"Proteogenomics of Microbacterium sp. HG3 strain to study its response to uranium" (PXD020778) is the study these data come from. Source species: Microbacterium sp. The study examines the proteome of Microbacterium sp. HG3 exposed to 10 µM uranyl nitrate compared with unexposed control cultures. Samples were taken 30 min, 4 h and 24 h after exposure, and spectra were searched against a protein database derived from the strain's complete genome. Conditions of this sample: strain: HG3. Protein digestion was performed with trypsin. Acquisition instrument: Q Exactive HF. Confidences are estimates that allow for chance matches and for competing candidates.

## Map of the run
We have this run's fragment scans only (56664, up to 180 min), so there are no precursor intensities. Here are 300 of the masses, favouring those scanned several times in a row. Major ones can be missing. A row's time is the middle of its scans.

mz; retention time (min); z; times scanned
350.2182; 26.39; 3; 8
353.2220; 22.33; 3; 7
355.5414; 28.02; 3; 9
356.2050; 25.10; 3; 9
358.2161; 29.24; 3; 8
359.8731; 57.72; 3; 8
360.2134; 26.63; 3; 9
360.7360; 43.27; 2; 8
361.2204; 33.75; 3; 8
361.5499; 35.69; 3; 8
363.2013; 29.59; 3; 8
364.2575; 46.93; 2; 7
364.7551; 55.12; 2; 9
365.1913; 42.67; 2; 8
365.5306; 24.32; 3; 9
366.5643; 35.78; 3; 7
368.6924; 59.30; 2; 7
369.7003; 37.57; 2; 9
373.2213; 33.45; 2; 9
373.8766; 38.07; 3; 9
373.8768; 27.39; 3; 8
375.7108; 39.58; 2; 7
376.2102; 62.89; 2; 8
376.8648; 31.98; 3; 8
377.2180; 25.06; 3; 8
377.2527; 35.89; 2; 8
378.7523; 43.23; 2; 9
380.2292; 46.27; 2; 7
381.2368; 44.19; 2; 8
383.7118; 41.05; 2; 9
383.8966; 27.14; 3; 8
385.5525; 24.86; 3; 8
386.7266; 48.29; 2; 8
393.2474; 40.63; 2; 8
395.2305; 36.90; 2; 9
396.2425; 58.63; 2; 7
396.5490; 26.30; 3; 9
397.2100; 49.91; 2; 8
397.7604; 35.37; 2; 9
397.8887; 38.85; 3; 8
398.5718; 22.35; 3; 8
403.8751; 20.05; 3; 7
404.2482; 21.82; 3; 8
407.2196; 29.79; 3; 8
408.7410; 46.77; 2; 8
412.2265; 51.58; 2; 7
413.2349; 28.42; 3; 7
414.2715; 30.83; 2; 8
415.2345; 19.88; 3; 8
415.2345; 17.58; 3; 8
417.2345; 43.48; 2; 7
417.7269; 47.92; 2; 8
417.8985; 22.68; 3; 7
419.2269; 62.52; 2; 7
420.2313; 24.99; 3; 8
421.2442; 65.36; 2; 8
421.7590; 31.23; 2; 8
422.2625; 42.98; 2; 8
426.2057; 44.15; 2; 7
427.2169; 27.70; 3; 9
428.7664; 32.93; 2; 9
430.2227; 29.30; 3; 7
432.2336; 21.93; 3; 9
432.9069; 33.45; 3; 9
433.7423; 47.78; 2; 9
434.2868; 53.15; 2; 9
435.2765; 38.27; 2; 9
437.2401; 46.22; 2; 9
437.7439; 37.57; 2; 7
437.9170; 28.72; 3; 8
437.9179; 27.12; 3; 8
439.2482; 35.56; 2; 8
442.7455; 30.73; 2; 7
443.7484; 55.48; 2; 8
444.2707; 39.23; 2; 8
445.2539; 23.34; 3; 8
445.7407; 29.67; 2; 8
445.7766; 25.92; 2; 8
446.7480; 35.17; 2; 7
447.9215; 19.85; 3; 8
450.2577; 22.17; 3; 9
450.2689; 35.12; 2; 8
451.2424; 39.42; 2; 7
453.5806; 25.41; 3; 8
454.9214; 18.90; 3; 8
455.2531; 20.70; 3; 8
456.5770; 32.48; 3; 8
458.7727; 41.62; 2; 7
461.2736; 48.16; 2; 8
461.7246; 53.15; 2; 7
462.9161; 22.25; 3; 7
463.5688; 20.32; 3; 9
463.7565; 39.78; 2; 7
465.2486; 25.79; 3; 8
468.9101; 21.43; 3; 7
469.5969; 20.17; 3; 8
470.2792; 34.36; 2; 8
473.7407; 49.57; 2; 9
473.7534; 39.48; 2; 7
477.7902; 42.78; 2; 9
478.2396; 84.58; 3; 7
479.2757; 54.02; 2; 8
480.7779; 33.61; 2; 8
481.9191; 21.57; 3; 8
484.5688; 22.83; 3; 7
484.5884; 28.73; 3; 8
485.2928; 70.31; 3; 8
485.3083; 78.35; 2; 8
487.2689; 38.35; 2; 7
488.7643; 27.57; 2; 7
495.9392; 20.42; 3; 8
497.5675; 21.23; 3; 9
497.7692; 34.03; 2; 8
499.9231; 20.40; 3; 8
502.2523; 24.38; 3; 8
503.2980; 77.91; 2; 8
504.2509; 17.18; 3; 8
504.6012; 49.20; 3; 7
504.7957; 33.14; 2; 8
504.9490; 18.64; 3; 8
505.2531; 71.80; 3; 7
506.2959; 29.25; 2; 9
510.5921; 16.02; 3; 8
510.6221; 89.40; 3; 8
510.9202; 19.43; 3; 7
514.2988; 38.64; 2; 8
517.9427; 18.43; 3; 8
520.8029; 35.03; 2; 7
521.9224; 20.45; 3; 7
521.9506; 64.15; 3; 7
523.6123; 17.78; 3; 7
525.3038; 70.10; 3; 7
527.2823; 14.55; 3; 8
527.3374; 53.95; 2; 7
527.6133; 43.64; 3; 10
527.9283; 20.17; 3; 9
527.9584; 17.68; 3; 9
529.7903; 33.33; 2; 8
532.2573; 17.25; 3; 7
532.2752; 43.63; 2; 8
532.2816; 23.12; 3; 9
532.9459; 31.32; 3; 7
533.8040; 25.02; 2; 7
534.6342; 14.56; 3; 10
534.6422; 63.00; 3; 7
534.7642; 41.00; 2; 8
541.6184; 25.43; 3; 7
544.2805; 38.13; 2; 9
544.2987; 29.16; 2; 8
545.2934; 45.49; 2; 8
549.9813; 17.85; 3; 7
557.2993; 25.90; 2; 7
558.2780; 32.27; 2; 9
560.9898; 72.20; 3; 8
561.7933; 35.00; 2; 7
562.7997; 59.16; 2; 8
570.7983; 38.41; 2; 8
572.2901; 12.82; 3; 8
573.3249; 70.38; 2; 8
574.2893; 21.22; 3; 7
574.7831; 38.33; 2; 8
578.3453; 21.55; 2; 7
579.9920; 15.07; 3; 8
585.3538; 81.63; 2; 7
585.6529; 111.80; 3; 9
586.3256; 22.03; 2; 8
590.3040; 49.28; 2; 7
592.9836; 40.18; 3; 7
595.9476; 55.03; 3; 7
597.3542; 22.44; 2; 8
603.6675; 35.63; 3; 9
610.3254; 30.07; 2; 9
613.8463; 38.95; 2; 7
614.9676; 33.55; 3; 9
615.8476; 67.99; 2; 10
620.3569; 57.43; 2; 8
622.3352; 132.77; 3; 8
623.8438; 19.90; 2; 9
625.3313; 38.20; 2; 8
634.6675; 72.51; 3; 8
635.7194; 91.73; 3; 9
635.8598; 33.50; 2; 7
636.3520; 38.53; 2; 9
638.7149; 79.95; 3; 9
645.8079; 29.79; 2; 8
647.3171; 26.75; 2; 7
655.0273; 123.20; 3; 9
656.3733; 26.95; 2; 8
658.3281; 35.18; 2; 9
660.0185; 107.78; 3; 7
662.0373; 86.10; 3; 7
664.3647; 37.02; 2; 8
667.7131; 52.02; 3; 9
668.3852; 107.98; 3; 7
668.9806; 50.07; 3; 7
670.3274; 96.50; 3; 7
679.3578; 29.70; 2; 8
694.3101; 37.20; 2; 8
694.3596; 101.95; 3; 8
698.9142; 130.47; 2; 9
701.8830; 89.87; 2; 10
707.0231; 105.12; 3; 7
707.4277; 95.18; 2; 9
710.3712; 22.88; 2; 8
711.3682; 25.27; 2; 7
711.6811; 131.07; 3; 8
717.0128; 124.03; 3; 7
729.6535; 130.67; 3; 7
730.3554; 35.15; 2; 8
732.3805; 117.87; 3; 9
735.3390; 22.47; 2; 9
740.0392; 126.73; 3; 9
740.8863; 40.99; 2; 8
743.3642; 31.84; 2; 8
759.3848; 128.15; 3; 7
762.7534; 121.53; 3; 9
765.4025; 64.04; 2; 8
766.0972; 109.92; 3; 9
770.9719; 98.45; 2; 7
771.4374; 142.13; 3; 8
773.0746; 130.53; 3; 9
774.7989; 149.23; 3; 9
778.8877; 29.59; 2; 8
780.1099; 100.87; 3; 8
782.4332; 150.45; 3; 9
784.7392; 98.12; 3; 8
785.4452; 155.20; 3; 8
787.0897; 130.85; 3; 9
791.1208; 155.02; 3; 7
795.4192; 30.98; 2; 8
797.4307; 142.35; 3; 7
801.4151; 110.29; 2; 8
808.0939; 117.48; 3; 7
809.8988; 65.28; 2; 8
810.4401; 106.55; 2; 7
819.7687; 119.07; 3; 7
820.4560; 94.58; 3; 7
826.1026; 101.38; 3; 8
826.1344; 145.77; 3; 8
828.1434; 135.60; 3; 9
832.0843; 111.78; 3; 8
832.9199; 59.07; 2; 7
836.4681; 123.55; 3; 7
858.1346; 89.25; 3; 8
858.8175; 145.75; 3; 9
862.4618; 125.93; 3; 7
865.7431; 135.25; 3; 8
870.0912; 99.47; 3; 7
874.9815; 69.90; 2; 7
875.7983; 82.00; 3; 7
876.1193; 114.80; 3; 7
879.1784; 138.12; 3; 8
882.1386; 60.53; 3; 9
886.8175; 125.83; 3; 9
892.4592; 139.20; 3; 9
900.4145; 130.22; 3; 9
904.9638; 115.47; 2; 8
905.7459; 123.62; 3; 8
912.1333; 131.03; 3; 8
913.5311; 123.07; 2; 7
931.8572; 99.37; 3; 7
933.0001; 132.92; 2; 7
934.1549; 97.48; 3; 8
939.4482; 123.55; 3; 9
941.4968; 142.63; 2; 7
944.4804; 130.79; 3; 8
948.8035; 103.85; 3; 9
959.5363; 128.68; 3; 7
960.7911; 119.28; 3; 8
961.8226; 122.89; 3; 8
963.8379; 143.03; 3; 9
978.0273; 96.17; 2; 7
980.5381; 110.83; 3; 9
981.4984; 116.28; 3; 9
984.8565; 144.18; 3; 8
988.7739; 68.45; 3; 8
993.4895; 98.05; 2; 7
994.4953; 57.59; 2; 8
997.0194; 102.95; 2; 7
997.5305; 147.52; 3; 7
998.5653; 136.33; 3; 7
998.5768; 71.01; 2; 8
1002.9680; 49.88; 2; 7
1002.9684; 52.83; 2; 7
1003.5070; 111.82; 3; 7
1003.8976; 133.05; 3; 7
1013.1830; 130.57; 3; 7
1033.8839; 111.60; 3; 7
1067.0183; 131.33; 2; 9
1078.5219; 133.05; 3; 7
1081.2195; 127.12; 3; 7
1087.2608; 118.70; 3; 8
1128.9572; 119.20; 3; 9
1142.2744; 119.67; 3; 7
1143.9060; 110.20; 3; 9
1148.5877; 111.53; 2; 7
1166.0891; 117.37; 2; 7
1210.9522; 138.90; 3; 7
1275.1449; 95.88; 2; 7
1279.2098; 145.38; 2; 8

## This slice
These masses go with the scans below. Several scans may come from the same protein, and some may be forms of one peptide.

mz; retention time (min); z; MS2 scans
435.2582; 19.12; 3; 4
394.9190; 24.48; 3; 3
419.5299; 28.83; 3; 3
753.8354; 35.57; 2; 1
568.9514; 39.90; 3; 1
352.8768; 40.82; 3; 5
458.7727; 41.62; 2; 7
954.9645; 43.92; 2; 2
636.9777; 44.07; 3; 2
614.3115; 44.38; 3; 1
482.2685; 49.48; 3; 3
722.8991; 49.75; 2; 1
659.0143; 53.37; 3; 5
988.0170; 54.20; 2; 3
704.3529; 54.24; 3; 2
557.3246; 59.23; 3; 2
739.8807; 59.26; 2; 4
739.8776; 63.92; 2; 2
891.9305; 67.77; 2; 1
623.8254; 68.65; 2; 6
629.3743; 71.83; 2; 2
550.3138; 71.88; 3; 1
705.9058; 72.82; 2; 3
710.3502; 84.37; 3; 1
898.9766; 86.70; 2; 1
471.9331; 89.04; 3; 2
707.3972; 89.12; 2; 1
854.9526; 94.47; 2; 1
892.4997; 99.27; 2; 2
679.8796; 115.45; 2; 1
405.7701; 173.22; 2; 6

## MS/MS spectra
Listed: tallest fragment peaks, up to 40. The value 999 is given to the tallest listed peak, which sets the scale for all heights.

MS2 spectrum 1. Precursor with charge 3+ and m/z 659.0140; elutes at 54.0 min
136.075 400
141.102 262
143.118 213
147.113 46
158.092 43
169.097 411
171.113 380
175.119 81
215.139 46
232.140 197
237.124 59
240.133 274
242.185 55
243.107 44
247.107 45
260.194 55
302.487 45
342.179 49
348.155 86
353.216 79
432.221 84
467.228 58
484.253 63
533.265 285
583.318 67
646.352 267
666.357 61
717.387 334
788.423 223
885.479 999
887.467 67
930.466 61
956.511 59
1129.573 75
Likeliest peptide: VAANGAVTYTAAPAALTAEGR, secure, 99%
Ions assigned:
136.075 400 Y immonium
141.102 262 AP-28 internal
143.118 213 a2
147.113 46 ?
158.092 43 y1-17
169.097 411 AP internal
171.113 380 b2
175.119 81 y1
215.139 46 LT internal
232.140 197 y2
237.124 59 ?
240.133 274 AAP internal
242.185 55 ?
243.107 44 ANG internal
247.107 45 ?
260.194 55 ?
302.487 45 ?
342.179 49 NGAV internal
348.155 86 ?
353.216 79 PAAL internal
432.221 84 y4
467.228 58 b6-17
484.253 63 b6
533.265 285 y5
583.318 67 b7
646.352 267 y6
666.357 61 b8-18
717.387 334 y7
788.423 223 y8
885.479 999 y9
887.467 67 ?
930.466 61 b10-18
956.511 59 y10
1129.573 75 ?

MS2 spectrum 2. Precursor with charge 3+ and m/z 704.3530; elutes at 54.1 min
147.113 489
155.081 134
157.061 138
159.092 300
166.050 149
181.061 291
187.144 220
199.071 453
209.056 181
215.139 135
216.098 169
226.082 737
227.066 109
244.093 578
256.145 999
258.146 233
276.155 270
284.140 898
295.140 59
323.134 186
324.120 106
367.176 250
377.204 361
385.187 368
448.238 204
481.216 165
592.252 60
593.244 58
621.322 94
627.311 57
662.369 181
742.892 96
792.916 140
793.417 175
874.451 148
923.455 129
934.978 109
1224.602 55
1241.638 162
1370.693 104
Likeliest peptide: ENPWTIEGPGRPDTIATEK, secure, 99%
Ions assigned:
147.113 489 y1
155.081 134 GP internal
157.061 138 ?
159.092 300 W immonium
166.050 149 ?
181.061 291 ?
187.144 220 TI-28 internal
199.071 453 ?
209.056 181 ?
215.139 135 TI internal
216.098 169 a2
226.082 737 b2-18
227.066 109 b2-17
244.093 578 b2
256.145 999 PW-28 internal
258.146 233 y2-18
276.155 270 y2
284.140 898 PW internal
295.140 59 ?
323.134 186 b3-18
324.120 106 b3-17
367.176 250 PWT-18 internal
377.204 361 y3
385.187 368 PWT internal
448.238 204 y4
481.216 165 ?
592.252 60 ?
593.244 58 ?
621.322 94 y12^2+
627.311 57 PWTIE internal
662.369 181 y6
742.892 96 ?
792.916 140 y15^2+
793.417 175 y15^2+ isotope
874.451 148 y8
923.455 129 ?
934.978 109 ?
1224.602 55 ?
1241.638 162 y12
1370.693 104 y13

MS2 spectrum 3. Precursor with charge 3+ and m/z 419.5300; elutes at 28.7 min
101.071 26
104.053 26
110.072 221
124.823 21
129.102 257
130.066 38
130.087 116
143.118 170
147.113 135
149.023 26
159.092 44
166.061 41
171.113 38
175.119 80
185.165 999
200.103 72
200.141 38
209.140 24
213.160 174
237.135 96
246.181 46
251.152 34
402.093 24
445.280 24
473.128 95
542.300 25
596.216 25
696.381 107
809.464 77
Likeliest peptide: none found

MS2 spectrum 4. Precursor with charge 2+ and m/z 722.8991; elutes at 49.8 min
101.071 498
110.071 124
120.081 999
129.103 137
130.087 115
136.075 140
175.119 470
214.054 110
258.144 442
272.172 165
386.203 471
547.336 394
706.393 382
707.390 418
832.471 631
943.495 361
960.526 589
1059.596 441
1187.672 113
Likeliest peptide: SGIQVQGLDKFPR, secure, 99%
Ions assigned:
101.071 498 Q immonium
110.071 124 ?
120.081 999 F immonium
129.103 137 ?
130.087 115 ?
136.075 140 ?
175.119 470 y1
214.054 110 ?
258.144 442 b3
272.172 165 y2
386.203 471 b4
547.336 394 y4
706.393 382 ?
707.390 418 ?
832.471 631 y7
943.495 361 y8-17
960.526 589 y8
1059.596 441 y9
1187.672 113 ?

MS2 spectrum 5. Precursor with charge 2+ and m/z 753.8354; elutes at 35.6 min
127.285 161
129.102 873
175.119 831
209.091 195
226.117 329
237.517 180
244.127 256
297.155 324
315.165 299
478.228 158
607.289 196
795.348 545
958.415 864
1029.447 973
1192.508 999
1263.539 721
Likeliest peptide: DKAYAYGTMMAER, probable, 90%
Ions assigned:
127.285 161 ?
129.102 873 ?
175.119 831 y1
209.091 195 ?
226.117 329 b2-18
237.517 180 ?
244.127 256 b2
297.155 324 b3-18
315.165 299 b3
478.228 158 b4
607.289 196 ?
795.348 545 y7
958.415 864 y8
1029.447 973 y9
1192.508 999 y10
1263.539 721 y11

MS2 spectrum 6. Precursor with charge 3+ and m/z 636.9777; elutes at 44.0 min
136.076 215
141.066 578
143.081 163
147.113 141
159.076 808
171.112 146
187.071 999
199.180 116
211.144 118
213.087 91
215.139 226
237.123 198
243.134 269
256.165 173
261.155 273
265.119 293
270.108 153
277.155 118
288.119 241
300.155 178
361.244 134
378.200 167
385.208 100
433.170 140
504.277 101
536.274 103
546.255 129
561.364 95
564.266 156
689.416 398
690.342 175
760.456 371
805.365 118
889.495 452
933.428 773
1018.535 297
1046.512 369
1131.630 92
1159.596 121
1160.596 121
Likeliest peptide: GEIGETYLIGADGEKDNK, secure, 99%
From: a variant or close relative of dTDP-glucose 4,6-dehydratase (rfbB, A0AAD3X164, Microbacterium maritypicum)
Ions assigned:
136.076 215 Y immonium
141.066 578 ?
143.081 163 ?
147.113 141 y1
159.076 808 a2
171.112 146 IG internal
187.071 999 b2
199.180 116 ?
211.144 118 ?
213.087 91 ?
215.139 226 EI-28 internal
237.123 198 TY-28 internal
243.134 269 EI internal
256.165 173 ?
261.155 273 y2
265.119 293 TY internal
270.108 153 GET-18 internal
277.155 118 YL internal
288.119 241 GET internal
300.155 178 b3
361.244 134 ?
378.200 167 TYL internal
385.208 100 ?
433.170 140 ?
504.277 101 y4
536.274 103 ?
546.255 129 ?
561.364 95 ?
564.266 156 ?
689.416 398 ?
690.342 175 y6
760.456 371 ?
805.365 118 y7
889.495 452 ?
933.428 773 y9
1018.535 297 ?
1046.512 369 y10
1131.630 92 ?
1159.596 121 y11
1160.596 121 y11 isotope
Further peaks fit a co-eluting peptide: AALEEAGATVTLK/2 at m/z 637.35, with 143.081: b2 | 256.165: b3 | 361.244: y3 | 385.208: b4 | 561.364: y5 | 689.416: y7 | 760.456: y8 | 889.495: y9 | 1018.535: y10 | 1131.630: y11

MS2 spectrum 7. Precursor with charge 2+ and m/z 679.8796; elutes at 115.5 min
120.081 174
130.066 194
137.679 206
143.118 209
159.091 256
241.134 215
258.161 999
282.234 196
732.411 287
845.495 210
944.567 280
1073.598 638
Likeliest peptide: WVEVLAEFLPR, probable, 90%
Ions assigned:
120.081 174 F immonium
130.066 194 ?
137.679 206 ?
143.118 209 ?
159.091 256 W immonium
241.134 215 ?
258.161 999 a2
282.234 196 ?
732.411 287 y6
845.495 210 y7
944.567 280 y8
1073.598 638 y9

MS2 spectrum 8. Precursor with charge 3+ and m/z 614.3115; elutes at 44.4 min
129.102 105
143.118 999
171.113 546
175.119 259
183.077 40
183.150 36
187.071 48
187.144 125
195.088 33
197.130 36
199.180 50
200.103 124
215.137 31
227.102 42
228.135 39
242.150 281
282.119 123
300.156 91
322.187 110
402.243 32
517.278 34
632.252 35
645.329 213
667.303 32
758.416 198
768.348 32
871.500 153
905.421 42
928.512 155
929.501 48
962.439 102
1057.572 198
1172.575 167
Likeliest peptide: GIAVAQEPLGHTSEEFR, secure, 99%
From: non-specific protein-tyrosine kinase (F6W70_12350, A0AAD3ZXN1, Microbacterium maritypicum)
Ions assigned:
129.102 105 ?
143.118 999 a2
171.113 546 b2
175.119 259 y1
183.077 40 ?
183.150 36 ?
187.071 48 ?
187.144 125 ?
195.088 33 GH internal
197.130 36 ?
199.180 50 ?
200.103 124 AQ internal
215.137 31 ?
227.102 42 EP internal
228.135 39 ?
242.150 281 b3
282.119 123 ?
300.156 91 ?
322.187 110 y2
402.243 32 ?
517.278 34 ?
632.252 35 ?
645.329 213 ?
667.303 32 y5
758.416 198 ?
768.348 32 y6
871.500 153 ?
905.421 42 y7
928.512 155 ?
929.501 48 ?
962.439 102 y8
1057.572 198 ?
1172.575 167 y10

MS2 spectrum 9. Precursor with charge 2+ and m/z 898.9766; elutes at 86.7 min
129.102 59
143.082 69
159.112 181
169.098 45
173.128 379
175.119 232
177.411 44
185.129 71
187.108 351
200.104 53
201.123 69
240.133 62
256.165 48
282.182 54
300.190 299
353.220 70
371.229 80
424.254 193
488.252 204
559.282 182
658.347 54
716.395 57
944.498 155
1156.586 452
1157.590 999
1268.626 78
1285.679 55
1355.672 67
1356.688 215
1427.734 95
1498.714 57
Likeliest peptide: SVLAAAQPDLDLDELAR, secure, 99%
Ions assigned:
129.102 59 ?
143.082 69 AA internal
159.112 181 a2
169.098 45 b2-18
173.128 379 ?
175.119 232 y1
177.411 44 ?
185.129 71 LA internal
187.108 351 b2
200.104 53 AQ internal
201.123 69 ?
240.133 62 ?
256.165 48 LAA internal
282.182 54 b3-18
300.190 299 b3
353.220 70 b4-18
371.229 80 b4
424.254 193 b5-18
488.252 204 ?
559.282 182 ?
658.347 54 ?
716.395 57 y6
944.498 155 y8
1156.586 452 y10
1157.590 999 ?
1268.626 78 ?
1285.679 55 ?
1355.672 67 y12
1356.688 215 ?
1427.734 95 ?
1498.714 57 ?

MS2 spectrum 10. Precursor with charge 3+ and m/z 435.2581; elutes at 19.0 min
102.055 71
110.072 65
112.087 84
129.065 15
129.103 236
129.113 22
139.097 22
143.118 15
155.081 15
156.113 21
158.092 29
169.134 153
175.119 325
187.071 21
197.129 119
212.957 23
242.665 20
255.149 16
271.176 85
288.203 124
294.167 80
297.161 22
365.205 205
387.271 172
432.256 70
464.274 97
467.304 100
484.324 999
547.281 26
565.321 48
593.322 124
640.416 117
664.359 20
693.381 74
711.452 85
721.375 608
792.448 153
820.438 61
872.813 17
Likeliest peptide: RHAVEAGVPVLR, secure, 99%
Ions assigned:
102.055 71 E immonium
110.072 65 H immonium
112.087 84 R-17 immonium
129.065 15 AG internal
129.103 236 ?
129.113 22 a1
139.097 22 ?
143.118 15 ?
155.081 15 ?
156.113 21 ?
158.092 29 y1-17
169.134 153 VP-28 internal
175.119 325 y1
187.071 21 ?
197.129 119 VP internal
212.957 23 ?
242.665 20 y4^2+
255.149 16 ?
271.176 85 y2-17
288.203 124 y2
294.167 80 b2
297.161 22 b5^2+
365.205 205 b3
387.271 172 y3
432.256 70 ?
464.274 97 b4
467.304 100 y4-17
484.324 999 y4
547.281 26 ?
565.321 48 b11^2+
593.322 124 b5
640.416 117 y6
664.359 20 b6
693.381 74 a7
711.452 85 y7
721.375 608 b7
792.448 153 a8
820.438 61 b8
872.813 17 ?

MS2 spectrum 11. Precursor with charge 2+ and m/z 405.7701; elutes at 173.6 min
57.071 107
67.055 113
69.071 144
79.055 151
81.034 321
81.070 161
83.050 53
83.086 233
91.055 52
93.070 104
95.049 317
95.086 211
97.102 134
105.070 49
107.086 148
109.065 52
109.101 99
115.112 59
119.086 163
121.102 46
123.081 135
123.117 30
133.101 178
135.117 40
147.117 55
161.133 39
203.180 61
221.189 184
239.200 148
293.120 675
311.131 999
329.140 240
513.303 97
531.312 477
Likeliest peptide: no reliable match

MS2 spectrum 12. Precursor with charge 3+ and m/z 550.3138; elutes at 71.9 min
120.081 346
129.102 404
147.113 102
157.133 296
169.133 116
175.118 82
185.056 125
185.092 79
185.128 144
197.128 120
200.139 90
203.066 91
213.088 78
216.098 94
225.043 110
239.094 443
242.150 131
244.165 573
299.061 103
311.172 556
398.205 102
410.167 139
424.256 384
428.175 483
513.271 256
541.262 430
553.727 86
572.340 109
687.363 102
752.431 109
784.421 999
Likeliest peptide: IAGLSPVNIPDSQIPK, secure, 99%
Ions assigned:
120.081 346 ?
129.102 404 y1-18
147.113 102 y1
157.133 296 a2
169.133 116 PV-28 internal
175.118 82 ?
185.056 125 DS-18 internal
185.092 79 SP internal
185.128 144 b2
197.128 120 PV internal
200.139 90 ?
203.066 91 DS internal
213.088 78 PD internal
216.098 94 SQ internal
225.043 110 ?
239.094 443 ?
242.150 131 b3
244.165 573 y2
299.061 103 ?
311.172 556 PVN internal
398.205 102 SPVN internal
410.167 139 ?
424.256 384 b5-18
428.175 483 PDSQ internal
513.271 256 ?
541.262 430 PDSQI internal
553.727 86 ?
572.340 109 y5
687.363 102 y6
752.431 109 b8
784.421 999 y7

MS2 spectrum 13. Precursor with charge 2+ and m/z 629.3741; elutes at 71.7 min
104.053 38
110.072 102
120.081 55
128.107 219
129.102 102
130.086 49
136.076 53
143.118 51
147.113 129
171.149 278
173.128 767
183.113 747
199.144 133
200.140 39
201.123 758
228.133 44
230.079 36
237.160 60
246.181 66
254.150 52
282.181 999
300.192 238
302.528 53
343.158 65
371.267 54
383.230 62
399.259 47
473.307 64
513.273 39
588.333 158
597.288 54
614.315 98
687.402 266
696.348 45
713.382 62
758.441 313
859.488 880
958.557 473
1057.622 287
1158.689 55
Likeliest peptide: VTVVTAVDNLVK, secure, 99%
From: N-acetyl-gamma-glutamyl-phosphate reductase (argC, A0ACD4BA41, Microbacterium maritypicum)
Ions assigned:
104.053 38 ?
110.072 102 ?
120.081 55 ?
128.107 219 ?
129.102 102 y1-18
130.086 49 y1-17
136.076 53 ?
143.118 51 ?
147.113 129 y1
171.149 278 VV-28 internal
173.128 767 a2
183.113 747 b2-18
199.144 133 VV internal
200.140 39 NL-28 internal
201.123 758 b2
228.133 44 NL internal
230.079 36 DN internal
237.160 60 ?
246.181 66 y2
254.150 52 ?
282.181 999 b3-18
300.192 238 b3
302.528 53 ?
343.158 65 DNL internal
371.267 54 a4
383.230 62 ?
399.259 47 b4
473.307 64 y4
513.273 39 ?
588.333 158 y5
597.288 54 ?
614.315 98 ?
687.402 266 y6
696.348 45 ?
713.382 62 ?
758.441 313 y7
859.488 880 y8
958.557 473 y9
1057.622 287 y10
1158.689 55 ?

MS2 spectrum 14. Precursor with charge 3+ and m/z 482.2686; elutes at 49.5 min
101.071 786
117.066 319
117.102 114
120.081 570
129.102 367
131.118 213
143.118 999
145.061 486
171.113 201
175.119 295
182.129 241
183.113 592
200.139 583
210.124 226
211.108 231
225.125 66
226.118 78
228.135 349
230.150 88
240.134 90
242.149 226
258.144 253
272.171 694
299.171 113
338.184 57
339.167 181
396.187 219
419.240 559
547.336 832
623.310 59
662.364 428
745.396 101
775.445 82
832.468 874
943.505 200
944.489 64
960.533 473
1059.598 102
The same neutral mass as scan 4, in a different charge state and at about the same time. The peaks in common include that scan's b3, y1, y2, y4, y7, y8 and y9.
Likeliest peptide: SGIQVQGLDKFPR, secure, 99%
Ions assigned:
101.071 786 Q immonium
117.066 319 a2
117.102 114 ?
120.081 570 F immonium
129.102 367 ?
131.118 213 ?
143.118 999 GI-28 internal
145.061 486 b2
171.113 201 GI internal
175.119 295 y1
182.129 241 ?
183.113 592 ?
200.139 583 QV-28 internal
210.124 226 y3^2+
211.108 231 ?
225.125 66 ?
226.118 78 ?
228.135 349 QV internal
230.150 88 a3
240.134 90 b3-18
242.149 226 IQ internal
258.144 253 b3
272.171 694 y2
299.171 113 GIQ internal
338.184 57 ?
339.167 181 ?
396.187 219 ?
419.240 559 y3
547.336 832 y4
623.310 59 ?
662.364 428 y5
745.396 101 ?
775.445 82 y6
832.468 874 y7
943.505 200 y8-17
944.489 64 ?
960.533 473 y8
1059.598 102 y9

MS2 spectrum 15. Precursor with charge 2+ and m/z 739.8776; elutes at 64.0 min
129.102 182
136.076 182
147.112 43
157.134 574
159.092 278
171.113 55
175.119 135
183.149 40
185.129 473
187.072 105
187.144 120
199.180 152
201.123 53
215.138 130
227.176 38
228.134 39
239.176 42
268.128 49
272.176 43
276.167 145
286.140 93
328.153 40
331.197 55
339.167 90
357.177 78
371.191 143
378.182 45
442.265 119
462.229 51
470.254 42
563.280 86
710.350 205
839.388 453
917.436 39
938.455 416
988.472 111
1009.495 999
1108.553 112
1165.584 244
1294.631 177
Likeliest peptide: ALEGVAVEFTGETR, secure, 99%
Ions assigned:
129.102 182 ?
136.076 182 ?
147.112 43 ?
157.134 574 a2
159.092 278 ?
171.113 55 VA internal
175.119 135 y1
183.149 40 ?
185.129 473 b2
187.072 105 EG internal
187.144 120 ?
199.180 152 ?
201.123 53 ?
215.138 130 ?
227.176 38 ?
228.134 39 GVA internal
239.176 42 ?
268.128 49 EGV-18 internal
272.176 43 ?
276.167 145 y2
286.140 93 EGV internal
328.153 40 ?
331.197 55 ?
339.167 90 ?
357.177 78 EGVA internal
371.191 143 b4
378.182 45 ?
442.265 119 a5
462.229 51 y4
470.254 42 b5
563.280 86 y5
710.350 205 y6
839.388 453 y7
917.436 39 ?
938.455 416 y8
988.472 111 ?
1009.495 999 y9
1108.553 112 y10
1165.584 244 y11
1294.631 177 y12

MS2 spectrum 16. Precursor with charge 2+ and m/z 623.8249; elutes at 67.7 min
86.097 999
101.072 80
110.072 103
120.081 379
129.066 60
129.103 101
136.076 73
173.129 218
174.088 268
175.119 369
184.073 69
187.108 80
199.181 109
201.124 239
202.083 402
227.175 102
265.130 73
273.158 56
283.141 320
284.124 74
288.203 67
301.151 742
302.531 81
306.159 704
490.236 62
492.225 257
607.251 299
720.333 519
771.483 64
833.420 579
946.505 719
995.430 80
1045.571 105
Likeliest peptide: NSVLLIDADMR, secure, 99%
From: non-specific protein-tyrosine kinase (F6W70_12350, A0AAD3ZXN1, Microbacterium maritypicum)
Ions assigned:
86.097 999 L/I immonium
101.072 80 ?
110.072 103 ?
120.081 379 ?
129.066 60 ?
129.103 101 ?
136.076 73 ?
173.129 218 ?
174.088 268 a2
175.119 369 y1
184.073 69 b2-18
187.108 80 SV internal
199.181 109 LL-28 internal
201.124 239 ?
202.083 402 b2
227.175 102 LL internal
265.130 73 ?
273.158 56 a3
283.141 320 b3-18
284.124 74 b3-17
288.203 67 ?
301.151 742 b3
302.531 81 ?
306.159 704 y2
490.236 62 ?
492.225 257 y4
607.251 299 y5
720.333 519 y6
771.483 64 ?
833.420 579 y7
946.505 719 y8
995.430 80 ?
1045.571 105 y9

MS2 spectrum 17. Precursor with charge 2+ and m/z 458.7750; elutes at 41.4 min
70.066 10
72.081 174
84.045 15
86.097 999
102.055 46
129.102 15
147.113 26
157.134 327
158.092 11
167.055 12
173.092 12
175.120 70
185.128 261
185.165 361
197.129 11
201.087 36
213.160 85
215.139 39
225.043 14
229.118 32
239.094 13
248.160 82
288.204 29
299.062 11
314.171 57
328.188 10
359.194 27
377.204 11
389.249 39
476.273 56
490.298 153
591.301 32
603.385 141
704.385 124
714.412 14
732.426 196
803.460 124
Likeliest peptide: LAELTTLR, secure, 99%
From: UDP-N-acetylmuramate dehydrogenase (NMQ05_14410, A0ACD4B494, Microbacterium maritypicum)
Ions assigned:
70.066 10 ?
72.081 174 ?
84.045 15 E-18 immonium
86.097 999 L/I immonium
102.055 46 E immonium
129.102 15 ?
147.113 26 ?
157.134 327 a2
158.092 11 y1-17
167.055 12 ?
173.092 12 AE-28 internal
175.120 70 y1
185.128 261 b2
185.165 361 ?
197.129 11 LT-18 internal
201.087 36 AE internal
213.160 85 ?
215.139 39 LT internal
225.043 14 ?
229.118 32 ?
239.094 13 ?
248.160 82 ?
288.204 29 y2
299.062 11 ?
314.171 57 b3
328.188 10 ?
359.194 27 ?
377.204 11 ?
389.249 39 y3
476.273 56 ?
490.298 153 y4
591.301 32 ?
603.385 141 y5
704.385 124 ?
714.412 14 y6-18
732.426 196 y6
803.460 124 y7
Further peaks fit a co-eluting peptide: LVLDVETK/2 at m/z 458.77, with 147.113: y1 | 213.160: b2 | 248.160: y2 | 377.204: y3 | 476.273: y4 | 591.301: y5 | 704.385: y6

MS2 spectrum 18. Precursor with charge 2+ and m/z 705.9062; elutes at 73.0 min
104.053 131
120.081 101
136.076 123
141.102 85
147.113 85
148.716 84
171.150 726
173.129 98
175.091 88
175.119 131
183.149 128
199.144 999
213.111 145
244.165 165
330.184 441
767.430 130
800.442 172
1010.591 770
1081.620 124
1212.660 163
Likeliest peptide: VVMAPLGGLTVEPK, probable, 90%
Ions assigned:
104.053 131 M immonium
120.081 101 ?
136.076 123 ?
141.102 85 ?
147.113 85 y1
148.716 84 ?
171.150 726 a2
173.129 98 ?
175.091 88 ?
175.119 131 ?
183.149 128 ?
199.144 999 b2
213.111 145 ?
244.165 165 y2
330.184 441 b3
767.430 130 ?
800.442 172 y8
1010.591 770 y10
1081.620 124 y11
1212.660 163 y12

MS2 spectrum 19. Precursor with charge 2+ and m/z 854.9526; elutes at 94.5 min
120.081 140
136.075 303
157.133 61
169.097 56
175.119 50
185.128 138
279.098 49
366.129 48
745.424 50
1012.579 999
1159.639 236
Likeliest peptide: LASDYFPAVALSVAER, probable, 90%
Ions assigned:
120.081 140 F immonium
136.075 303 Y immonium
157.133 61 a2
169.097 56 PA internal
175.119 50 y1
185.128 138 b2
279.098 49 DY internal
366.129 48 SDY internal
745.424 50 y7
1012.579 999 y10
1159.639 236 y11

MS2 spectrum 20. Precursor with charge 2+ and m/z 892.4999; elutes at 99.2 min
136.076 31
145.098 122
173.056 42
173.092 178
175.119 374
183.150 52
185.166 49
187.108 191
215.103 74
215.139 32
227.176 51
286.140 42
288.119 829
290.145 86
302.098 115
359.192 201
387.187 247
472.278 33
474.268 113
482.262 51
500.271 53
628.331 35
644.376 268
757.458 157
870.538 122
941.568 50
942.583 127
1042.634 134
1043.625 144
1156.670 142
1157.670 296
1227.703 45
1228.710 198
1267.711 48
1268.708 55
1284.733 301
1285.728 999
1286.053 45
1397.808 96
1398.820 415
Likeliest peptide: TADVLGANTALIGLAIDR, secure, 99%
From: N-acetyl-gamma-glutamyl-phosphate reductase (argC, A0ACD4BA41, Microbacterium maritypicum)
Ions assigned:
136.076 31 ?
145.098 122 a2
173.056 42 ?
173.092 178 b2
175.119 374 y1
183.150 52 ?
185.166 49 ?
187.108 191 DV-28 internal
215.103 74 DV internal
215.139 32 ?
227.176 51 LI internal
286.140 42 ADV internal
288.119 829 b3
290.145 86 y2
302.098 115 ?
359.192 201 a4
387.187 247 b4
472.278 33 a5
474.268 113 y4
482.262 51 b5-18
500.271 53 b5
628.331 35 b7
644.376 268 y6
757.458 157 y7
870.538 122 y8
941.568 50 y9
942.583 127 ?
1042.634 134 y10
1043.625 144 ?
1156.670 142 y11
1157.670 296 ?
1227.703 45 y12
1228.710 198 ?
1267.711 48 y13-17
1268.708 55 y13-17 isotope
1284.733 301 y13
1285.728 999 ?
1286.053 45 ?
1397.808 96 y14
1398.820 415 ?

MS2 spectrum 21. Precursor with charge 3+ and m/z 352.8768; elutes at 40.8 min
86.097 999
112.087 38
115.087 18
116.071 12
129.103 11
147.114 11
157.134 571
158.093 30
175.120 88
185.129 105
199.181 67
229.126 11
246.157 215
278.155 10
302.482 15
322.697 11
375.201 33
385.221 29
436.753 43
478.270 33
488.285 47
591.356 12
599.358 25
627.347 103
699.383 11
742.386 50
Likeliest peptide: ALLDRLEAR, secure, 99%
Ions assigned:
86.097 999 L/I immonium
112.087 38 R-17 immonium
115.087 18 ?
116.071 12 ?
129.103 11 ?
147.114 11 ?
157.134 571 a2
158.093 30 y1-17
175.120 88 y1
185.129 105 b2
199.181 67 ?
229.126 11 ?
246.157 215 y2
278.155 10 ?
302.482 15 ?
322.697 11 y5^2+
375.201 33 y3
385.221 29 LDR internal
436.753 43 y7^2+
478.270 33 ?
488.285 47 y4
591.356 12 ?
599.358 25 ?
627.347 103 ?
699.383 11 ?
742.386 50 y6-17

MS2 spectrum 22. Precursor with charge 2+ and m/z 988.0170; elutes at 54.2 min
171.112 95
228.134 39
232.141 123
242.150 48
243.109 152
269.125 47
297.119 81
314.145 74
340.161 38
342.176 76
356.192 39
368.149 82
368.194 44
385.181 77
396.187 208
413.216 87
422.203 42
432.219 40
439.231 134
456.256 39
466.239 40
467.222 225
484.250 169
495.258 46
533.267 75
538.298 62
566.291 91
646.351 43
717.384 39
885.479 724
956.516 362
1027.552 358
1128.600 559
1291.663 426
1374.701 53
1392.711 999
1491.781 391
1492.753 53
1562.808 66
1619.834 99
The same neutral mass as scan 1, at another charge and at about the same time. The peaks in common include scan 1's b6, y2, y4, y5, y6, y7, y9 and y10.
Likeliest peptide: VAANGAVTYTAAPAALTAEGR, secure, 99%
Ions assigned:
171.112 95 b2
228.134 39 GAV internal
232.141 123 y2
242.150 48 b3
243.109 152 ANG internal
269.125 47 ?
297.119 81 ?
314.145 74 AANG internal
340.161 38 ?
342.176 76 NGAV internal
356.192 39 b4
368.149 82 ?
368.194 44 ?
385.181 77 ?
396.187 208 b5-17
413.216 87 b5
422.203 42 ?
432.219 40 y4
439.231 134 ?
456.256 39 a6
466.239 40 b6-18
467.222 225 b6-17
484.250 169 b6
495.258 46 ?
533.267 75 y5
538.298 62 ?
566.291 91 b7-17
646.351 43 y6
717.384 39 y7
885.479 724 y9
956.516 362 y10
1027.552 358 y11
1128.600 559 y12
1291.663 426 y13
1374.701 53 y14-18
1392.711 999 y14
1491.781 391 y15
1492.753 53 ?
1562.808 66 y16
1619.834 99 y17

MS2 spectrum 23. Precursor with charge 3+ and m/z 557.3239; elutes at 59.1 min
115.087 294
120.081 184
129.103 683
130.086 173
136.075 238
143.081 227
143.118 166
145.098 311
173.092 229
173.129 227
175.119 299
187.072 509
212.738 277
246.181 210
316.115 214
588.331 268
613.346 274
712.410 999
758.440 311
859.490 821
Relative to scan 13, the neutral mass is about 412.22 Da heavier. The peaks in common include that scan's y2, y5, y7 and y8. Moved by the same mass: scan 13's b2 to 613.346 (b6 here), b3 to 712.410 (b7 here).
Likeliest peptide: AANRVTVVTAVDNLVK, probable, 90%
From: N-acetyl-gamma-glutamyl-phosphate reductase (argC, A0ACD4BA41, Microbacterium maritypicum)
Ions assigned:
115.087 294 a2
120.081 184 ?
129.103 683 y1-18
130.086 173 y1-17
136.075 238 ?
143.081 227 b2
143.118 166 ?
145.098 311 TA-28 internal
173.092 229 TA internal
173.129 227 ?
175.119 299 ?
187.072 509 ?
212.738 277 ?
246.181 210 y2
316.115 214 ?
588.331 268 y5
613.346 274 b6
712.410 999 b7
758.440 311 y7
859.490 821 y8

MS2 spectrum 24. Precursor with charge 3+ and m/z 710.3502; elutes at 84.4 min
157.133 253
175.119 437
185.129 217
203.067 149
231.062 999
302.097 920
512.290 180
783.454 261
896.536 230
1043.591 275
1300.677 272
Likeliest peptide: DDAVALEDPC(+57.02)FLASIHTVR, probable, 85%; or DDAVALEDPC(+57.02)FLSALHTVR, outside chance, 5%
More than one peptide fits the precursor and some of the fragments.
Ions assigned (best match):
157.133 253 AL-28 internal
175.119 437 y1
185.129 217 AL internal
203.067 149 a2
231.062 999 b2
302.097 920 b3
512.290 180 y4
783.454 261 y7
896.536 230 y8
1043.591 275 y9
1300.677 272 y11

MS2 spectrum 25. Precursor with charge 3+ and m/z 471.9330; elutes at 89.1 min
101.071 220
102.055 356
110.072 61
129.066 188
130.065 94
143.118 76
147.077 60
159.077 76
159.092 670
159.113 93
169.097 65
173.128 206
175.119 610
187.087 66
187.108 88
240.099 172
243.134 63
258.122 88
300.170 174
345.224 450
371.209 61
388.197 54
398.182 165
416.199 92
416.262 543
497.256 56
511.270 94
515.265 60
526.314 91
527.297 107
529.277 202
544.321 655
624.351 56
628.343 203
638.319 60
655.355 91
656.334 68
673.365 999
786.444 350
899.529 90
Likeliest peptide: VSAAWLIEQAGIR, secure, 99%
From: UDP-N-acetylmuramate dehydrogenase (NMQ05_14410, A0ACD4B494, Microbacterium maritypicum)
Ions assigned:
101.071 220 Q immonium
102.055 356 E immonium
110.072 61 ?
129.066 188 AG internal
130.065 94 ?
143.118 76 ?
147.077 60 ?
159.077 76 SA internal
159.092 670 W immonium
159.113 93 a2
169.097 65 b2-18
173.128 206 ?
175.119 610 y1
187.087 66 ?
187.108 88 b2
240.099 172 ?
243.134 63 IE internal
258.122 88 AW internal
300.170 174 WL internal
345.224 450 y3
371.209 61 AWL internal
388.197 54 ?
398.182 165 ?
416.199 92 ?
416.262 543 y4
497.256 56 b5-18
511.270 94 ?
515.265 60 b5
526.314 91 ?
527.297 107 y5-17
529.277 202 ?
544.321 655 y5
624.351 56 ?
628.343 203 b6
638.319 60 ?
655.355 91 y6-18
656.334 68 y6-17
673.365 999 y6
786.444 350 y7
899.529 90 y8

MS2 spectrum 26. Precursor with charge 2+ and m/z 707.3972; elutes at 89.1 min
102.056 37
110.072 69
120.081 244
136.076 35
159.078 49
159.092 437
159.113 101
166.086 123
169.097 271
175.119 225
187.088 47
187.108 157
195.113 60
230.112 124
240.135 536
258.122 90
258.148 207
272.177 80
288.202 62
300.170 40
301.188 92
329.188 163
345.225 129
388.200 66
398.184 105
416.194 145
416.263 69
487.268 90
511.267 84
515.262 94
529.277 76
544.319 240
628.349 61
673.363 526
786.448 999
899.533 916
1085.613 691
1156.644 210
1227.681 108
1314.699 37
The same neutral mass as scan 25, in a different charge state and at about the same time. Shared peaks include that scan's b6, y1, y3, y4, y5, y6, y7 and y8.
Likeliest peptide: VSAAWLIEQAGIR, secure, 99%
From: UDP-N-acetylmuramate dehydrogenase (NMQ05_14410, A0ACD4B494, Microbacterium maritypicum)
Ions assigned:
102.056 37 E immonium
110.072 69 ?
120.081 244 ?
136.076 35 ?
159.078 49 SA internal
159.092 437 W immonium
159.113 101 a2
166.086 123 ?
169.097 271 b2-18
175.119 225 y1
187.088 47 ?
187.108 157 b2
195.113 60 ?
230.112 124 SAA internal
240.135 536 b3-18
258.122 90 AW internal
258.148 207 b3
272.177 80 WL-28 internal
288.202 62 y2
300.170 40 WL internal
301.188 92 ?
329.188 163 ?
345.225 129 y3
388.200 66 ?
398.184 105 ?
416.194 145 SAAW internal
416.263 69 y4
487.268 90 a5
511.267 84 ?
515.262 94 b5
529.277 76 ?
544.319 240 y5
628.349 61 b6
673.363 526 y6
786.448 999 y7
899.533 916 y8
1085.613 691 y9
1156.644 210 y10
1227.681 108 y11
1314.699 37 ?

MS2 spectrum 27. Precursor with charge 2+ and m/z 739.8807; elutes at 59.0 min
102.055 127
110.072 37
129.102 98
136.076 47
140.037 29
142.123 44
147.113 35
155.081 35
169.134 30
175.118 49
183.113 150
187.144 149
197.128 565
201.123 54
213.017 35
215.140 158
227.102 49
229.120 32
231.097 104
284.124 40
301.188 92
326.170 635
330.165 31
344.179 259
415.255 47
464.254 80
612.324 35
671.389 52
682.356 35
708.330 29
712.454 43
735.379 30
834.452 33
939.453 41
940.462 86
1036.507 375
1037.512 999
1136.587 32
Likeliest peptide: LTEVPGEAAFYGPK, secure, 99%
Ions assigned:
102.055 127 E immonium
110.072 37 ?
129.102 98 y1-18
136.076 47 Y immonium
140.037 29 ?
142.123 44 ?
147.113 35 y1
155.081 35 PG internal
169.134 30 ?
175.118 49 ?
183.113 150 ?
187.144 149 a2
197.128 565 b2-18
201.123 54 EV-28 internal
213.017 35 ?
215.140 158 b2
227.102 49 ?
229.120 32 EV internal
231.097 104 TE internal
284.124 40 PGE internal
301.188 92 y3
326.170 635 b3-18
330.165 31 TEV internal
344.179 259 b3
415.255 47 ?
464.254 80 y4
612.324 35 ?
671.389 52 ?
682.356 35 y6
708.330 29 ?
712.454 43 ?
735.379 30 ?
834.452 33 ?
939.453 41 y9
940.462 86 ?
1036.507 375 y10
1037.512 999 ?
1136.587 32 ?

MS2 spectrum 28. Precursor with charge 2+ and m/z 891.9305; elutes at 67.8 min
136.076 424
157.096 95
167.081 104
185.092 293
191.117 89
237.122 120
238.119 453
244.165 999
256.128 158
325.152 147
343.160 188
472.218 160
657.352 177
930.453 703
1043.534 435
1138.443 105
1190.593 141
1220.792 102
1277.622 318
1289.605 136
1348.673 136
Likeliest peptide: YSPSASFISADLGQDPK, probable, 90%
Ions assigned:
136.076 424 Y immonium
157.096 95 SP-28 internal
167.081 104 SP-18 internal
185.092 293 SP internal
191.117 89 ?
237.122 120 ?
238.119 453 PSA-18 internal
244.165 999 y2
256.128 158 PSA internal
325.152 147 ?
343.160 188 SPSA internal
472.218 160 ?
657.352 177 y6
930.453 703 y9
1043.534 435 y10
1138.443 105 ?
1190.593 141 y11
1220.792 102 ?
1277.622 318 y12
1289.605 136 ?
1348.673 136 y13

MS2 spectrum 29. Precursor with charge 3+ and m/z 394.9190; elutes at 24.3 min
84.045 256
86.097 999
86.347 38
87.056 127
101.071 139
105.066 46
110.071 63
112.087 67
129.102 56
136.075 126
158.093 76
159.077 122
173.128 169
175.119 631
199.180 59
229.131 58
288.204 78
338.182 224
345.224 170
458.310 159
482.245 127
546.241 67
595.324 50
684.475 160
Likeliest peptide: RRADLILVAR, probable, 85%
Ions assigned:
84.045 256 ?
86.097 999 L/I immonium
86.347 38 ?
87.056 127 ?
101.071 139 ?
105.066 46 ?
110.071 63 ?
112.087 67 R-17 immonium
129.102 56 ?
136.075 126 ?
158.093 76 y1-17
159.077 122 ?
173.128 169 ?
175.119 631 y1
199.180 59 ?
229.131 58 y2-17
288.204 78 ?
338.182 224 ?
345.224 170 y3
458.310 159 y4
482.245 127 b4-17
546.241 67 ?
595.324 50 b5-17
684.475 160 y6

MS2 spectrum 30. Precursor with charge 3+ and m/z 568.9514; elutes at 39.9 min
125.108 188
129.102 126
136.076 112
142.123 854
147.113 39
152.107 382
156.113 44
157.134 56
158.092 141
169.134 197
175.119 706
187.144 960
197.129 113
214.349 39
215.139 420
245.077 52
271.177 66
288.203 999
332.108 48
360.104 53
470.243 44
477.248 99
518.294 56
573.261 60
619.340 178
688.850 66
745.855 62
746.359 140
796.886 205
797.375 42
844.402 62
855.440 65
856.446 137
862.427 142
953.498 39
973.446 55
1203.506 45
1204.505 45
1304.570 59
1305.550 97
Likeliest peptide: LTDDELRNETTELR, probable, 90%
Ions assigned:
125.108 188 ?
129.102 126 ?
136.076 112 ?
142.123 854 ?
147.113 39 ?
152.107 382 ?
156.113 44 ?
157.134 56 ?
158.092 141 y1-17
169.134 197 ?
175.119 706 y1
187.144 960 a2
197.129 113 b2-18
214.349 39 ?
215.139 420 b2
245.077 52 DE internal
271.177 66 y2-17
288.203 999 y2
332.108 48 TDD internal
360.104 53 DDE internal
470.243 44 ?
477.248 99 ?
518.294 56 y4
573.261 60 ?
619.340 178 y5
688.850 66 ?
745.855 62 y12^2+
746.359 140 ?
796.886 205 ?
797.375 42 ?
844.402 62 ?
855.440 65 ?
856.446 137 ?
862.427 142 y7
953.498 39 ?
973.446 55 ?
1203.506 45 ?
1204.505 45 ?
1304.570 59 ?
1305.550 97 ?

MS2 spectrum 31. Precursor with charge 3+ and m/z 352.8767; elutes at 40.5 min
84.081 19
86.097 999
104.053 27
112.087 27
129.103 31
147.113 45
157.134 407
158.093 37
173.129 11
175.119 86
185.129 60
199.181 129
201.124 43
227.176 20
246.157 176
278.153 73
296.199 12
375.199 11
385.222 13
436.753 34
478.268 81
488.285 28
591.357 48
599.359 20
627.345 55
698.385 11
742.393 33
The same precursor as scan 21 and at about the same time. Recurring here: scan 21's b2, y1, y2, y3, y4 and y7^2+.
Likeliest peptide: ALLDRLEAR, secure, 99%
Ions assigned:
84.081 19 ?
86.097 999 L/I immonium
104.053 27 ?
112.087 27 R-17 immonium
129.103 31 ?
147.113 45 ?
157.134 407 a2
158.093 37 y1-17
173.129 11 ?
175.119 86 y1
185.129 60 b2
199.181 129 LL-28 internal
201.124 43 ?
227.176 20 LL internal
246.157 176 y2
278.153 73 ?
296.199 12 ?
375.199 11 y3
385.222 13 LDR internal
436.753 34 y7^2+
478.268 81 ?
488.285 28 y4
591.357 48 ?
599.359 20 ?
627.345 55 ?
698.385 11 ?
742.393 33 y6-17

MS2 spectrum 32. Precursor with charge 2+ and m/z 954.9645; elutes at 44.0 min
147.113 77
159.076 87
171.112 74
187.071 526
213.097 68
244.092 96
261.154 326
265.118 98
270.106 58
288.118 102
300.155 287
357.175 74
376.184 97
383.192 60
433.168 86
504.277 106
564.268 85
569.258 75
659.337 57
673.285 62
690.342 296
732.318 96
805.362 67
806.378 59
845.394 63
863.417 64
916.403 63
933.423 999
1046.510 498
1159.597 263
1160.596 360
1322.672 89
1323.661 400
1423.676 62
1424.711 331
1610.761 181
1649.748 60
The same neutral mass as scan 6, at another charge and at about the same time. Shared peaks include that scan's y1, y2, y4, y6, y7, y9, y10 and y11.
Likeliest peptide: GEIGETYLIGADGEKDNK, secure, 99%
From: a variant or close relative of dTDP-glucose 4,6-dehydratase (rfbB, A0AAD3X164, Microbacterium maritypicum)
Ions assigned:
147.113 77 y1
159.076 87 a2
171.112 74 IG internal
187.071 526 b2
213.097 68 ?
244.092 96 GAD internal
261.154 326 y2
265.118 98 TY internal
270.106 58 GET-18 internal
288.118 102 GET internal
300.155 287 b3
357.175 74 b4
376.184 97 y3
383.192 60 ?
433.168 86 ?
504.277 106 y4
564.268 85 ?
569.258 75 b6-18
659.337 57 ?
673.285 62 ?
690.342 296 y6
732.318 96 b7-18
805.362 67 y7
806.378 59 ?
845.394 63 b8-18
863.417 64 b8
916.403 63 y9-17
933.423 999 y9
1046.510 498 y10
1159.597 263 y11
1160.596 360 y11 isotope
1322.672 89 y12
1323.661 400 ?
1423.676 62 ?
1424.711 331 ?
1610.761 181 ?
1649.748 60 ?

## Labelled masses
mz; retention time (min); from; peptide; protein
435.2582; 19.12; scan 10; RHAVEAGVPVLR; -
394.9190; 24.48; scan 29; RRADLILVAR; -
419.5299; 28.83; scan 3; unassigned; -
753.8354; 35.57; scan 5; DKAYAYGTMMAER; -
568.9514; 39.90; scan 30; LTDDELRNETTELR; -
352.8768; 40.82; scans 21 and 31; ALLDRLEAR; -
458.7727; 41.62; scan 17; LAELTTLR; UDP-N-acetylmuramate dehydrogenase (A0ACD4B494)
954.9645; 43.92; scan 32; GEIGETYLIGADGEKDNK; a variant or close relative of rfbB
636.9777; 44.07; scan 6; GEIGETYLIGADGEKDNK; a variant or close relative of rfbB
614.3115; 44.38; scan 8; GIAVAQEPLGHTSEEFR; non-specific protein-tyrosine kinase (A0AAD3ZXN1)
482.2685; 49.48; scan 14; SGIQVQGLDKFPR; -
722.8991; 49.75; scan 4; SGIQVQGLDKFPR; -
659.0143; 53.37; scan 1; VAANGAVTYTAAPAALTAEGR; -
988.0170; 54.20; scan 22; VAANGAVTYTAAPAALTAEGR; -
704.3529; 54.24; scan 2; ENPWTIEGPGRPDTIATEK; -
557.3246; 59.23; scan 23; AANRVTVVTAVDNLVK; argC
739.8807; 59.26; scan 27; LTEVPGEAAFYGPK; -
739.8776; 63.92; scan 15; ALEGVAVEFTGETR; -
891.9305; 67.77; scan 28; YSPSASFISADLGQDPK; -
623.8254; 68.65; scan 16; NSVLLIDADMR; non-specific protein-tyrosine kinase (A0AAD3ZXN1)
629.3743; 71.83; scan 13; VTVVTAVDNLVK; argC
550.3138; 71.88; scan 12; IAGLSPVNIPDSQIPK; -
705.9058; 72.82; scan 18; VVMAPLGGLTVEPK; -
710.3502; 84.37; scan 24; DDAVALEDPC(+57.02)FLASIHTVR; -
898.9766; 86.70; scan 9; SVLAAAQPDLDLDELAR; -
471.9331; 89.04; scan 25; VSAAWLIEQAGIR; UDP-N-acetylmuramate dehydrogenase (A0ACD4B494)
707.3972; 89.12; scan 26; VSAAWLIEQAGIR; UDP-N-acetylmuramate dehydrogenase (A0ACD4B494)
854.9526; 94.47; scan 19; LASDYFPAVALSVAER; -
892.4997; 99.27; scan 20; TADVLGANTALIGLAIDR; argC
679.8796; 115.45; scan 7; WVEVLAEFLPR; -
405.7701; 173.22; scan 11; unassigned; -

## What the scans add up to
- Scans 8 and 16: 2 peptides of non-specific protein-tyrosine kinase (F6W70_12350, A0AAD3ZXN1, Microbacterium maritypicum). These scans cover residues 235-251 and 296-306 of its 450 residues.
- Scans 13, 20 and 23: 3 peptides of N-acetyl-gamma-glutamyl-phosphate reductase (argC, A0ACD4BA41, Microbacterium maritypicum). These scans cover residues 288-321 of its 350 residues.
- Scans 17, 25 and 26: 2 peptides of UDP-N-acetylmuramate dehydrogenase (NMQ05_14410, A0ACD4B494, Microbacterium maritypicum). These scans cover residues 9-16 and 304-316 of its 377 residues.